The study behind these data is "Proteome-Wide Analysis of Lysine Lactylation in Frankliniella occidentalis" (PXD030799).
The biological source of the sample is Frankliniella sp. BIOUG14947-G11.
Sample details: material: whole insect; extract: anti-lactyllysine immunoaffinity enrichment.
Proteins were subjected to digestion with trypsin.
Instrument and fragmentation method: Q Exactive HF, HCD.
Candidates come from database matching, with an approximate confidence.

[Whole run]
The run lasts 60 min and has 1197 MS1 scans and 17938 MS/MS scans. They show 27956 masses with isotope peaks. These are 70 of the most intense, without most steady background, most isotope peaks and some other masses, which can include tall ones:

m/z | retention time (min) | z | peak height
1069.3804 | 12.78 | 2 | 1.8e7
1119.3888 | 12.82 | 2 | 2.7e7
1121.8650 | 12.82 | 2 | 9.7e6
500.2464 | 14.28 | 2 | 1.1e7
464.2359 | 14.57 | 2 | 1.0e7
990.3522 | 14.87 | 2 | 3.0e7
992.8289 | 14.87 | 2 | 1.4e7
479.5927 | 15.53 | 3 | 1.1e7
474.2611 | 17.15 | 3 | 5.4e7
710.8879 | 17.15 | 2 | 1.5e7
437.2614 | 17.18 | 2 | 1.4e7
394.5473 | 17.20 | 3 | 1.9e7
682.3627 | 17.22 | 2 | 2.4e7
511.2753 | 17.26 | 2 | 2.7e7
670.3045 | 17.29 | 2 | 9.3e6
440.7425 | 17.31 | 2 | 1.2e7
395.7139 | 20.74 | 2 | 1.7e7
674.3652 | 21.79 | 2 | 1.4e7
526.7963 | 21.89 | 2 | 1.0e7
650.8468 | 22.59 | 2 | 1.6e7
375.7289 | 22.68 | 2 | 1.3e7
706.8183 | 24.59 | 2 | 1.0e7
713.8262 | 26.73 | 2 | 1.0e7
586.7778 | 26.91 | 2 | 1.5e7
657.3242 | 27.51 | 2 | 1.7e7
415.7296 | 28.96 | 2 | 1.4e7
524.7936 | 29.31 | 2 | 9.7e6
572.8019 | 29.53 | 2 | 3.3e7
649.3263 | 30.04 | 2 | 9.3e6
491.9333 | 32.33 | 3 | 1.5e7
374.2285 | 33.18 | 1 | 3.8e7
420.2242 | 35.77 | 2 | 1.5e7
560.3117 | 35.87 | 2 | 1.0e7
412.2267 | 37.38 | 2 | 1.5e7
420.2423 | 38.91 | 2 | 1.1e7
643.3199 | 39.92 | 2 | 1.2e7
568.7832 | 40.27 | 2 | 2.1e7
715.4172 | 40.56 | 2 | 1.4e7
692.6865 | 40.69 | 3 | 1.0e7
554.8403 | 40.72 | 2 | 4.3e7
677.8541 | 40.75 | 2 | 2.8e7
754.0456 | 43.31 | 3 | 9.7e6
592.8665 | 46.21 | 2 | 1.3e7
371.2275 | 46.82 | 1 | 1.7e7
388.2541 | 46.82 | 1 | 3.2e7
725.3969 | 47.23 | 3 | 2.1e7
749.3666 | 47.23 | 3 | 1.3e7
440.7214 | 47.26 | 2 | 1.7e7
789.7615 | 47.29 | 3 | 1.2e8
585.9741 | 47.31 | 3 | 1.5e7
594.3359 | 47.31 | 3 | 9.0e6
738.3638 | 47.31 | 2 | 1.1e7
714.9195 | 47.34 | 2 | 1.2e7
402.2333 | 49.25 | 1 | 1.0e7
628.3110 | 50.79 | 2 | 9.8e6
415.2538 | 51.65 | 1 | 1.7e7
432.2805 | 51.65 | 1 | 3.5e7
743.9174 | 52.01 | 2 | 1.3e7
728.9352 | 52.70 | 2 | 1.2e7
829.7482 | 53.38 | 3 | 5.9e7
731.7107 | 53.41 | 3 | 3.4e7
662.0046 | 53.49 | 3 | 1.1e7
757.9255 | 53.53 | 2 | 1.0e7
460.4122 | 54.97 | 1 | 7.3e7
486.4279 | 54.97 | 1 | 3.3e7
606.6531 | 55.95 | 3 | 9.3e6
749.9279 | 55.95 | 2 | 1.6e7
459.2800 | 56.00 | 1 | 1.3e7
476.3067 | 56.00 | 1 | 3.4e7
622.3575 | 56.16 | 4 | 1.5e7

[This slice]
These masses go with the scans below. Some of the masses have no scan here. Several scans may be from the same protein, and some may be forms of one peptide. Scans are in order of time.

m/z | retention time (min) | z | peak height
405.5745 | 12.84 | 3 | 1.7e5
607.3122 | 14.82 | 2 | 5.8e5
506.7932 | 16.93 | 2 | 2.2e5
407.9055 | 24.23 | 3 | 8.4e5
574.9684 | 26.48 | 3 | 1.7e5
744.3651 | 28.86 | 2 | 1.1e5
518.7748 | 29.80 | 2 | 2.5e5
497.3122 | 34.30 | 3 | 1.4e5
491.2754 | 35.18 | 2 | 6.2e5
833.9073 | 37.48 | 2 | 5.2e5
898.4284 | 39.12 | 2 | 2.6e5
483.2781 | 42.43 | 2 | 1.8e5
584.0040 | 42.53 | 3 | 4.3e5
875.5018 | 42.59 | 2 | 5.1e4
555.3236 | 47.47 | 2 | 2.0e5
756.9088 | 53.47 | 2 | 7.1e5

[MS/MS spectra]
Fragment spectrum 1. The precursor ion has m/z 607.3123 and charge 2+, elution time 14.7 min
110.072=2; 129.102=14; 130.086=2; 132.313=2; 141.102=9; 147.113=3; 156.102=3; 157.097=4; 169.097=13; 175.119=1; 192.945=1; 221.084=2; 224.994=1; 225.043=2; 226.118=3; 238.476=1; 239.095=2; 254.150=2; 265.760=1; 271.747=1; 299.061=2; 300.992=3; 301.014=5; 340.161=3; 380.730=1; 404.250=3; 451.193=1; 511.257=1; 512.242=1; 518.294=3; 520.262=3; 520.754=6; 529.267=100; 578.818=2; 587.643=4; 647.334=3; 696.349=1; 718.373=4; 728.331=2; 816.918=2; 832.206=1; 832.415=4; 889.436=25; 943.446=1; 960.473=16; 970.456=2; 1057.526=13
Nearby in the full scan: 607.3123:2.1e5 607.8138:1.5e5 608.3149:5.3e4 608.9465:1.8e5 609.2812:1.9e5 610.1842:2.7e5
Annotated peaks:
147.113: y1
404.250: y3
518.294: y4
647.334: y5
718.373: y6
832.415: y7
889.436: y8
960.473: y9
1057.526: y10
529.267: y10(2+)
157.097: b2
254.150: b3
130.086: y1-17
943.446: y9-17
520.262: y10-18(2+)
520.754: y10-17(2+)
129.102: a2
141.102: PA-28 internal
169.097: PA internal
226.118: PAG internal
340.161: PAGN internal
Best match: GVPAGNAENGK[Lactyl]K
Confidence in the match: 90%
Protein: Cytochrome c (LOC113208217, A0A6J1SQZ1, Frankliniella occidentalis)

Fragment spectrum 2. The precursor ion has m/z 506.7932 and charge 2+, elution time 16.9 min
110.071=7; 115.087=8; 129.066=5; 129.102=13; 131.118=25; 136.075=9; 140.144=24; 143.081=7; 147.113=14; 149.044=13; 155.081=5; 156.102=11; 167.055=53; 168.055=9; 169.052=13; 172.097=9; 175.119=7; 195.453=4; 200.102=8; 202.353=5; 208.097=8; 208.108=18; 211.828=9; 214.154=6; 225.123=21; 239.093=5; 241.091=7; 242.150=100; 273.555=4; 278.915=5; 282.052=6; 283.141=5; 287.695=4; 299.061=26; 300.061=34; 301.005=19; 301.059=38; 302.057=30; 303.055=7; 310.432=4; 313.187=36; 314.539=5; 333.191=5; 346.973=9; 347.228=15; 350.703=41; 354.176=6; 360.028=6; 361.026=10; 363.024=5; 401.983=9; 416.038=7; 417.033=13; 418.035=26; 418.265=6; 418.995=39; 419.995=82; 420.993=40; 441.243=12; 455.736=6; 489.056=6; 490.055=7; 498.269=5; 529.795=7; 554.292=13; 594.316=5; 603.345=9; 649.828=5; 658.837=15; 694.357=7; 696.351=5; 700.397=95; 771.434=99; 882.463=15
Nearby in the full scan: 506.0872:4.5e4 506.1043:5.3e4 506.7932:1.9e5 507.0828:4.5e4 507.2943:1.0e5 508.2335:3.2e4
Annotated peaks:
147.113: y1
347.228: y2
418.265: y3
603.345: y5
700.397: y6
350.703: y6(2+)
771.434: y7
242.150: b2
313.187: b3
129.102: y1-18
882.463: y8-17
225.123: b2-17
214.154: a2
283.141: PGQ internal
354.176: QAPG internal
554.292: PGQAK[Lactyl] internal
Best match: IQAPGQAK[Lactyl]K
Confidence in the match: 90%
Protein: Uncharacterized protein LOC113207833 (LOC113207833, A0A6J1SGJ3, Frankliniella occidentalis)

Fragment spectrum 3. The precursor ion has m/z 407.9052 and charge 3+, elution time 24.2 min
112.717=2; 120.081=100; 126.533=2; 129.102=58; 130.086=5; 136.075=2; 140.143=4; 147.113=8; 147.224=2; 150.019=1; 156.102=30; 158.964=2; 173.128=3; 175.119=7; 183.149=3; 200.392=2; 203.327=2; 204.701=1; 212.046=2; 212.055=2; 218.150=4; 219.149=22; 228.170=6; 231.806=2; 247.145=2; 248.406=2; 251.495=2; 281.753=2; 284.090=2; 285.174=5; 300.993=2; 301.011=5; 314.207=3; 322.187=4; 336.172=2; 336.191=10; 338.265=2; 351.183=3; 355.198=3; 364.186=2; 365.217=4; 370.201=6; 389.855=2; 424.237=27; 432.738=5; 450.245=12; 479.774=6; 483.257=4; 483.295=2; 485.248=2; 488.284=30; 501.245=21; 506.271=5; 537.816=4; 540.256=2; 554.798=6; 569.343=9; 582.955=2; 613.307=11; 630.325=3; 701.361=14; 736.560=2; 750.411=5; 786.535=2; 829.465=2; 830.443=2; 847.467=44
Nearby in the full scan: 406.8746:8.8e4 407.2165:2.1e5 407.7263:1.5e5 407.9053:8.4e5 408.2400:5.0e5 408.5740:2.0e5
Annotated peaks:
147.113: y1
218.150: y2
365.217: y3
750.411: y6
847.467: y7
424.237: y7(2+)
488.284: y8(2+)
537.816: y9(2+)
247.145: b2
129.102: y1-18
130.086: y1-17
830.443: y7-17
479.774: y8-17(2+)
219.149: a2
228.170: VK internal
355.198: PGK[Lactyl] internal
483.257: PGK[Lactyl]Q internal
483.295: KPGK[Lactyl] internal
630.325: PGK[Lactyl]QF internal
701.361: PGK[Lactyl]QFA internal
120.081: imm. F
Best match: FVKPGK[Lactyl]QFAK
Confidence in the match: 80%
Protein: Protein transport protein Sec61 subunit gamma (LOC113204000, A0A9C6XWJ6, Frankliniella occidentalis), if the peptide is right

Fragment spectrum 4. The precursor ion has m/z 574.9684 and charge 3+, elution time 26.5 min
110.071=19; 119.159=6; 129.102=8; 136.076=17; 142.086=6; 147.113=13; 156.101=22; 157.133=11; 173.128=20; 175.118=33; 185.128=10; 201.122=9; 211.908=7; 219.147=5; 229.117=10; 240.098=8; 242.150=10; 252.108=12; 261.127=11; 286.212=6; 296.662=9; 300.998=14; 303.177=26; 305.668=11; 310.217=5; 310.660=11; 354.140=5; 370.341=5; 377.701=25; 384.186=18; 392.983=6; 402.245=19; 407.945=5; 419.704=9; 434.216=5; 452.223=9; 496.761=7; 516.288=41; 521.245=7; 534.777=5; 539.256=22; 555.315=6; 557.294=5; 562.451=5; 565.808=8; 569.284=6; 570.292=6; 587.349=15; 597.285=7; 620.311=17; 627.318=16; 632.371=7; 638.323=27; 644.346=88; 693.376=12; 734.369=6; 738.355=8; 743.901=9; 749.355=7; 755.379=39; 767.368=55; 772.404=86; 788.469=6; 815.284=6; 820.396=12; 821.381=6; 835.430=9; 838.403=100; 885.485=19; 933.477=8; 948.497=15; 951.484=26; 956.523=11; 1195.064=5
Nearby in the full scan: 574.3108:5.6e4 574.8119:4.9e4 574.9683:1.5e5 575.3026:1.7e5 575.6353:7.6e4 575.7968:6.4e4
Annotated peaks:
175.118: y1
303.177: y2
402.245: y3
516.288: y4
644.346: y5
772.404: y6
885.485: y7
956.523: y8
252.108: b2
452.223: b3
539.256: b4
638.323: b5
767.368: b6
384.186: b6(2+)
838.403: b7
419.704: b7(2+)
951.484: b8
627.318: y5-17
755.379: y6-17
534.777: y9-17(2+)
434.216: b3-18
521.245: b4-18
261.127: b4-18(2+)
620.311: b5-18
310.660: b5-18(2+)
749.355: b6-18
820.396: b7-18
821.381: b7-17
933.477: b8-18
157.133: AL-28 internal
185.128: AL internal
201.122: VE-28 internal
229.117: VE internal
242.150: LQ internal
110.071: imm. H
Best match: HNK[Lactyl]SVEALQQNVQR
Confidence in the match: 90%
Protein: 60S ribosomal protein L13 (LOC113217818, A0A6J1TJG4, Frankliniella occidentalis)

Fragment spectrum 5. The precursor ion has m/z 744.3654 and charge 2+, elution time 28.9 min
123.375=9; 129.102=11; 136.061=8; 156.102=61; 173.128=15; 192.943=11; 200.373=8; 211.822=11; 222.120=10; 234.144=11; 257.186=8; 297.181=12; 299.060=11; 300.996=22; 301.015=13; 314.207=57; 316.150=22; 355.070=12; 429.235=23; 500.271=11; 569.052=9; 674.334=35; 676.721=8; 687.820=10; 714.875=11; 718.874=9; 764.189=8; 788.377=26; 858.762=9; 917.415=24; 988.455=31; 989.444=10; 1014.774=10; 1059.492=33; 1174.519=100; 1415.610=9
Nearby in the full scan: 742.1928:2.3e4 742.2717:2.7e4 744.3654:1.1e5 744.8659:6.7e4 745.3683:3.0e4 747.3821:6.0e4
Annotated peaks:
234.144: y2
674.334: y6
788.377: y7
917.415: y8
988.455: y9
1059.492: y10
1174.519: y11
687.820: y12(2+)
314.207: b2
429.235: b3
500.271: b4
129.102: y1-18
297.181: b2-17
316.150: K[Lactyl]D internal
Best match: IK[Lactyl]DAAENPDDISK
Confidence in the match: 90%
Protein: 60S ribosomal protein L13 (LOC113217818, A0A6J1TJG4, Frankliniella occidentalis)

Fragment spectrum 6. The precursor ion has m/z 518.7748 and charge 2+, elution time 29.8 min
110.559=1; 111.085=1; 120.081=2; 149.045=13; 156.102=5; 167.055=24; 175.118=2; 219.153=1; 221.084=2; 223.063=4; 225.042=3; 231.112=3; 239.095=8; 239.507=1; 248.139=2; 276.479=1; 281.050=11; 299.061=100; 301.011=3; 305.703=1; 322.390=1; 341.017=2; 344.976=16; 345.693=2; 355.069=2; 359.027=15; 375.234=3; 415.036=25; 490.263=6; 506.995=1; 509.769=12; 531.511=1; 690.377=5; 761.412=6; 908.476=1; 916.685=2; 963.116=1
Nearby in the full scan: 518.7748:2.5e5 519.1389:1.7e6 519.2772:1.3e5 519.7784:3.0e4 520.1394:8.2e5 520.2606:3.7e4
Annotated peaks:
175.118: y1
375.234: y3
490.263: y4
690.377: y5
345.693: y5(2+)
761.412: y6
908.476: y7
248.139: a2
509.769: parent-18(2+)
120.081: imm. F
Best match: QFAK[Lactyl]DSIR
Confidence in the match: 40%
Protein: Protein transport protein Sec61 subunit gamma (LOC113204000, A0A9C6XWJ6, Frankliniella occidentalis), if the peptide is right

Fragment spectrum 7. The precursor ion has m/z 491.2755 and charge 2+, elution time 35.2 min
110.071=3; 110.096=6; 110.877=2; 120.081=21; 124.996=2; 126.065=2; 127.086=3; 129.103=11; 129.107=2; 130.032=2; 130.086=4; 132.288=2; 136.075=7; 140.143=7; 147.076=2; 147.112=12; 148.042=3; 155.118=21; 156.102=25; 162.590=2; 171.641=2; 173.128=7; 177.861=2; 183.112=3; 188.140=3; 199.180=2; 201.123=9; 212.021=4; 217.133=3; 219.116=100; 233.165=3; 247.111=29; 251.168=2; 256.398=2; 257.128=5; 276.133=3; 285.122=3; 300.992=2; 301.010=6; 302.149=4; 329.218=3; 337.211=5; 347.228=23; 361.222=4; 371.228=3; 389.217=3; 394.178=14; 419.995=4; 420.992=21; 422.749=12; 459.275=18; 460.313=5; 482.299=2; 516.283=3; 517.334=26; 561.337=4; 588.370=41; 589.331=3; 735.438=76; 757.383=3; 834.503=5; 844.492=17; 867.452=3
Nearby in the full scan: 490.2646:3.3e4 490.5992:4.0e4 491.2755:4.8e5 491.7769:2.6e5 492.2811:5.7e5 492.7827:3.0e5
Annotated peaks:
147.112: y1
347.228: y2
460.313: y3
517.334: y4
588.370: y5
735.438: y6
834.503: y7
247.111: b2
394.178: b3
129.103: y1-18
130.086: y1-17
329.218: y2-18
183.112: b2-64
219.116: a2
459.275: parent-64(2+)
276.133: FAG internal
371.228: GLK[Lactyl] internal
389.217: FAGL internal
120.081: imm. F
Best match: M[Oxidation]VFAGLK[Lactyl]K
Confidence in the match: 90%
Protein: Cytochrome c (LOC113208217, A0A6J1SQZ1, Frankliniella occidentalis)

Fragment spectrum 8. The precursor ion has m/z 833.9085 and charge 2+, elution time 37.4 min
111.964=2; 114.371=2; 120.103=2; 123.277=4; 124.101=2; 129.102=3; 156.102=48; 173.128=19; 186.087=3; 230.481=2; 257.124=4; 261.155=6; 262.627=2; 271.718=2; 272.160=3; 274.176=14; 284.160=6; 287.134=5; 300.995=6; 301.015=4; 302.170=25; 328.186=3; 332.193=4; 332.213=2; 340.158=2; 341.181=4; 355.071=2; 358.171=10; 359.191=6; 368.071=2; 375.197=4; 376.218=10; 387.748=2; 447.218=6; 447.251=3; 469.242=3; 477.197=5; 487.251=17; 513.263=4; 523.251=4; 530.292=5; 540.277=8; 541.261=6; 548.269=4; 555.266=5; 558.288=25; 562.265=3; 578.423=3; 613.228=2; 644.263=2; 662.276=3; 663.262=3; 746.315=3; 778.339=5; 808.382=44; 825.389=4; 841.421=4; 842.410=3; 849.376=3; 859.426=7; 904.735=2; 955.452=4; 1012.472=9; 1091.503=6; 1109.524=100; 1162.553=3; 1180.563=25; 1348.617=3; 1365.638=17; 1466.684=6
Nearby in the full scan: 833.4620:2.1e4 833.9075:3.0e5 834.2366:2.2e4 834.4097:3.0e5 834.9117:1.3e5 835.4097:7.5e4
Annotated peaks:
261.155: y2
332.193: y3
447.218: y4
548.269: y5
808.382: y7
955.452: y8
1012.472: y9
1109.524: y10
555.266: y10(2+)
1180.563: y11
1365.638: y13
1466.684: y14
302.170: b2
359.191: b3
487.251: b4
558.288: b5
859.426: b8
129.102: y1-18
1162.553: y11-18
1348.617: y13-17
284.160: b2-18
341.181: b3-18
469.242: b4-18
540.277: b5-18
541.261: b5-17
841.421: b8-18
842.410: b8-17
173.128: a1
274.176: a2
530.292: a5
825.389: parent-17(2+)
186.087: GQ internal
257.124: GQA internal
287.134: TGQ internal
358.171: TGQA internal
477.197: PYTD internal
562.265: PGFPY internal
662.276: PYTDAN internal
Best match: K[Lactyl]TGQAPGFPYTDANK
Confidence in the match: 90%
Protein: Cytochrome c (LOC113208217, A0A6J1SQZ1, Frankliniella occidentalis)

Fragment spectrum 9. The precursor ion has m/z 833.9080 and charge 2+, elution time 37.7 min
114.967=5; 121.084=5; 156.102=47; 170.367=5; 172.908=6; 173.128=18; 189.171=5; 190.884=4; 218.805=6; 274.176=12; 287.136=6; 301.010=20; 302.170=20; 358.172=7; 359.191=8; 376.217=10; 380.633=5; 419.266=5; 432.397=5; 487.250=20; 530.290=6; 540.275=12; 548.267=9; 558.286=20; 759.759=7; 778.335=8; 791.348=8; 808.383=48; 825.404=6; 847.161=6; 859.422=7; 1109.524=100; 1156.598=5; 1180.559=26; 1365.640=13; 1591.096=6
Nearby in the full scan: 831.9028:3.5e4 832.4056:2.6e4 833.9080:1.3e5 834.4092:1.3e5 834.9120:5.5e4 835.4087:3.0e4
Annotated peaks:
548.267: y5
808.383: y7
1109.524: y10
1180.559: y11
1365.640: y13
302.170: b2
359.191: b3
487.250: b4
558.286: b5
859.422: b8
791.348: y7-17
540.275: b5-18
173.128: a1
274.176: a2
530.290: a5
287.136: TGQ internal
358.172: TGQA internal
Best match: K[Lactyl]TGQAPGFPYTDANK
Confidence in the match: 40%
Protein: Cytochrome c (LOC113208217, A0A6J1SQZ1, Frankliniella occidentalis), if the peptide is right

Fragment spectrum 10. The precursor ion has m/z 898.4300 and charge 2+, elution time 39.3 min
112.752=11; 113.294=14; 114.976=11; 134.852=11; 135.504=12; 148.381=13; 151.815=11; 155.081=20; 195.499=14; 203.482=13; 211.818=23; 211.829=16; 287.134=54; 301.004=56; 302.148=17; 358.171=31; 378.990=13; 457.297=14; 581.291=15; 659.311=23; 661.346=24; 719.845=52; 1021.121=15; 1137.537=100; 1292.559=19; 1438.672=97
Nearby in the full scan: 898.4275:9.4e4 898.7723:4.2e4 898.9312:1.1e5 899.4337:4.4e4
Annotated peaks:
661.346: y5
1137.537: y9
1438.672: y12
719.845: y12(2+)
287.134: b3
358.171: b4
659.311: b7
155.081: PG internal
302.148: PGF internal
Best match: TGQAPGFPYTDANK[Lactyl]EK
Confidence in the match: 35%
Protein: Cytochrome c (LOC113208217, A0A6J1SQZ1, Frankliniella occidentalis), if the peptide is right

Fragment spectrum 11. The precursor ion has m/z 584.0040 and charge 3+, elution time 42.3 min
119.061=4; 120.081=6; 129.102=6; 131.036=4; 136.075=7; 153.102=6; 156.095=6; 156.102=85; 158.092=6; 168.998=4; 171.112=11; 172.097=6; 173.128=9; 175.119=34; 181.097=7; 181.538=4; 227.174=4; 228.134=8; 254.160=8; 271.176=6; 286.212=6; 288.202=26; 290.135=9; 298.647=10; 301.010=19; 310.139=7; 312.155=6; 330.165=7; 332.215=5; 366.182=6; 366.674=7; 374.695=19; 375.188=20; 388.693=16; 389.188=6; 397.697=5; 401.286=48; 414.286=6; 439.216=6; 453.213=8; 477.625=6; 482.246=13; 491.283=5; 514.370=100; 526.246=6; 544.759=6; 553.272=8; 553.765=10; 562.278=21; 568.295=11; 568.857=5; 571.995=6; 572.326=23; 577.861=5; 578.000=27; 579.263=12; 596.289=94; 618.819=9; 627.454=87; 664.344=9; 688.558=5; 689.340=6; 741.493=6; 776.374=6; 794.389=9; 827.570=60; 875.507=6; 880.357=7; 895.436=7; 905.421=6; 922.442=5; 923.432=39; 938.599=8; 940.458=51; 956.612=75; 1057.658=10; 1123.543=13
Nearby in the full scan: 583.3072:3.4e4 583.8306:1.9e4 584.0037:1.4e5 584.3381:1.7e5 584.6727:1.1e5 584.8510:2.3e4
Annotated peaks:
175.119: y1
288.202: y2
401.286: y3
514.370: y4
627.454: y5
827.570: y6
414.286: y6(2+)
956.612: y7
1057.658: y8
577.861: y9(2+)
254.160: b2
482.246: b4
596.289: b5
298.647: b5(2+)
794.389: b7
397.697: b7(2+)
923.432: b8
1123.543: b9
562.278: b9(2+)
618.819: b10(2+)
158.092: y1-17
271.176: y2-17
938.599: y7-18
568.857: y9-18(2+)
579.263: b5-17
290.135: b5-17(2+)
776.374: b7-18
388.693: b7-18(2+)
389.188: b7-17(2+)
905.421: b8-18
453.213: b8-18(2+)
553.272: b9-18(2+)
553.765: b9-17(2+)
568.295: a5
895.436: a8
578.000: parent-18(3+)
227.174: II internal
312.155: EK[Lactyl]-18 internal
330.165: EK[Lactyl] internal
Best match: RPNNNPTEK[Lactyl]IILIR
Confidence in the match: 90%
Protein: Far upstream element-binding protein 3 isoform X1 (LOC113212991, A0A9C6WXS0, Frankliniella occidentalis)

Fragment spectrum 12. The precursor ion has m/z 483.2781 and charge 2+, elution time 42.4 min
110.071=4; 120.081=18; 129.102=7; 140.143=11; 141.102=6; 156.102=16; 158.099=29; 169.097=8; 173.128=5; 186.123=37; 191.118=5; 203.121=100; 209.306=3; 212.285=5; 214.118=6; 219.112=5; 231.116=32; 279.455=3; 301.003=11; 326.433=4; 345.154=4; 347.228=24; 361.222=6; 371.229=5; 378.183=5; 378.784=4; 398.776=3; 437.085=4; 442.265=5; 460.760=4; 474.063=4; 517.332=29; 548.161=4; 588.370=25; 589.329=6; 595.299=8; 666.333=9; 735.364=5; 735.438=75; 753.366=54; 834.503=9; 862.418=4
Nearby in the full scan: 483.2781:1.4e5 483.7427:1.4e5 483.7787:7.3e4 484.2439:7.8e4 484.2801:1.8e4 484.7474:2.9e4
Against scan 7, the neutral mass is about 15.99 Da lighter. Shared peaks include scan 7's y2, y4, y5, y6 and y7. Moved by the same mass: that scan's b2 to 231.116, b3 to 378.183.
Annotated peaks:
347.228: y2
517.332: y4
588.370: y5
735.438: y6
834.503: y7
231.116: b2
378.183: b3
129.102: y1-18
203.121: a2
191.118: FA-28 internal
219.112: FA internal
371.229: GLK[Lactyl] internal
442.265: AGLK[Lactyl] internal
120.081: imm. F
Best match: MVFAGLK[Lactyl]K
Confidence in the match: 85%
Protein: Cytochrome c (LOC113208217, A0A6J1SQZ1, Frankliniella occidentalis)

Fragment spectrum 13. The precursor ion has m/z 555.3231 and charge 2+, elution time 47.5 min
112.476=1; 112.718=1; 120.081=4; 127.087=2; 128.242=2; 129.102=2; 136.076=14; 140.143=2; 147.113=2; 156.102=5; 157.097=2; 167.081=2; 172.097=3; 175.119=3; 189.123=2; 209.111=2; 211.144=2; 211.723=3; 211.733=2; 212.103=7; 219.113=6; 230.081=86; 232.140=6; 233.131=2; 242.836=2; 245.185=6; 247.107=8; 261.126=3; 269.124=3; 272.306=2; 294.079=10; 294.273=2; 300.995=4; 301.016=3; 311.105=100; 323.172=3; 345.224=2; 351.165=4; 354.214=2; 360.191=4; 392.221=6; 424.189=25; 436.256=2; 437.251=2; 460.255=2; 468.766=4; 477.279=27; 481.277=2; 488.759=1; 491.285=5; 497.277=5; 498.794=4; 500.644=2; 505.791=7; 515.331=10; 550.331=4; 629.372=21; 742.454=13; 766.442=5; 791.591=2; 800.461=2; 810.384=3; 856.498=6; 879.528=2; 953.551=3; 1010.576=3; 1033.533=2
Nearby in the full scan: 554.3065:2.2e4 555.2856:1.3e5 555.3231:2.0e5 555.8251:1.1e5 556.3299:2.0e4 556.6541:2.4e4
Annotated peaks:
175.119: y1
232.140: y2
345.224: y3
515.331: y5
629.372: y6
742.454: y7
856.498: y8
953.551: y9
477.279: y9(2+)
1010.576: y10
505.791: y10(2+)
157.097: b2
481.277: b5
468.766: y9-17(2+)
497.277: y10-17(2+)
351.165: b4-17
129.102: a2
269.124: GPN internal
Best match: VGPNLNGLIGR
Confidence in the match: 99%
Protein: Cytochrome c (LOC113208217, A0A6J1SQZ1, Frankliniella occidentalis)

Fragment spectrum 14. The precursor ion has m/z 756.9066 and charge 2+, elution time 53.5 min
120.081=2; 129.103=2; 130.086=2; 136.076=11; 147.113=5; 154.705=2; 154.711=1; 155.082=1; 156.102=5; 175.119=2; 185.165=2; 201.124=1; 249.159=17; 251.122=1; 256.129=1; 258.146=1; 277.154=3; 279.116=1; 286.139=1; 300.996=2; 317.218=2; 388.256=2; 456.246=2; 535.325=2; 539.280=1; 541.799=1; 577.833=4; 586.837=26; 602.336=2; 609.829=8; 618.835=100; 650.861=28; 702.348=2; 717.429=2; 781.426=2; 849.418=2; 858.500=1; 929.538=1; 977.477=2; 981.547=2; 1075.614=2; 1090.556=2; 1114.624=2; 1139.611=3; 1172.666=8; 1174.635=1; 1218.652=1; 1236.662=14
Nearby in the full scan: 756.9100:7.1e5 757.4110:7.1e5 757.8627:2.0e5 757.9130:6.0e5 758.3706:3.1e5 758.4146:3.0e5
Annotated peaks:
147.113: y1
317.218: y3
388.256: y4
535.325: y5
781.426: y7
981.547: y8
541.799: y9(2+)
1139.611: y10
1236.662: y11
618.835: y11(2+)
277.154: b2
129.103: y1-18
130.086: y1-17
717.429: y7-64
1075.614: y10-64
1172.666: y11-64
1218.652: y11-18
586.837: y11-64(2+)
609.829: y11-18(2+)
249.159: a2
155.082: PG internal
256.129: PGT internal
456.246: PGTK[Lactyl] internal
702.348: PGTK[Lactyl]M[Oxidation]V internal
120.081: imm. F
136.076: imm. Y
Best match: YIPGTK[Lactyl]M[Oxidation]VFAGLK
Confidence in the match: 75%
Protein: Cytochrome c (LOC113208217, A0A6J1SQZ1, Frankliniella occidentalis), if the peptide is right

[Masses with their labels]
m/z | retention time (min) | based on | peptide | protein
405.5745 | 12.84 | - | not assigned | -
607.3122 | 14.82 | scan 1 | GVPAGNAENGK[Lactyl]K | Cytochrome c (A0A6J1SQZ1)
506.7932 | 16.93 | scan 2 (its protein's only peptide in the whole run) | IQAPGQAK[Lactyl]K | Uncharacterized protein LOC113207833 (A0A6J1SGJ3) (rests on one peptide)
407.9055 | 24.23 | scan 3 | FVKPGK[Lactyl]QFAK (uncertain) | Protein transport protein Sec61 subunit gamma (A0A9C6XWJ6), if the peptide is right
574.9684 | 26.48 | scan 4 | HNK[Lactyl]SVEALQQNVQR | 60S ribosomal protein L13 (A0A6J1TJG4)
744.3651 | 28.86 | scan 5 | IK[Lactyl]DAAENPDDISK | 60S ribosomal protein L13 (A0A6J1TJG4)
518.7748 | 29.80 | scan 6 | QFAK[Lactyl]DSIR (only a guess) | Protein transport protein Sec61 subunit gamma (A0A9C6XWJ6), if the peptide is right
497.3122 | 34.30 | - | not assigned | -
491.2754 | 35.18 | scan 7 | M[Oxidation]VFAGLK[Lactyl]K | Cytochrome c (A0A6J1SQZ1)
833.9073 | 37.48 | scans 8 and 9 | K[Lactyl]TGQAPGFPYTDANK | Cytochrome c (A0A6J1SQZ1)
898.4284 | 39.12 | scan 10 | TGQAPGFPYTDANK[Lactyl]EK (only a guess) | Cytochrome c (A0A6J1SQZ1), if the peptide is right
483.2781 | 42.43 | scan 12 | MVFAGLK[Lactyl]K | Cytochrome c (A0A6J1SQZ1)
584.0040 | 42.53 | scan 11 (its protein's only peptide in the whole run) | RPNNNPTEK[Lactyl]IILIR | Far upstream element-binding protein 3 isoform X1 (A0A9C6WXS0) (rests on one peptide)
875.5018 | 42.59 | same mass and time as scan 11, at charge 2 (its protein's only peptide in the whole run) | RPNNNPTEK[Lactyl]IILIR | Far upstream element-binding protein 3 isoform X1 (A0A9C6WXS0) (rests on one peptide)
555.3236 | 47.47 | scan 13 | VGPNLNGLIGR | Cytochrome c (A0A6J1SQZ1)
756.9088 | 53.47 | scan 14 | YIPGTK[Lactyl]M[Oxidation]VFAGLK (uncertain) | Cytochrome c (A0A6J1SQZ1), if the peptide is right

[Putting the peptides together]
- Scans 1, 7, 8, 12 and 13: 4 peptides of Cytochrome c (LOC113208217, A0A6J1SQZ1, Frankliniella occidentalis). These scans cover residues 2-13, 33-58 and 85-92 of its 108 residues. Scans 9, 10 and 14 may belong here too.
- Scans 4 and 5: 2 peptides of 60S ribosomal protein L13 (LOC113217818, A0A6J1TJG4, Frankliniella occidentalis). These scans cover residues 102-115 and 199-211 of its 214 residues.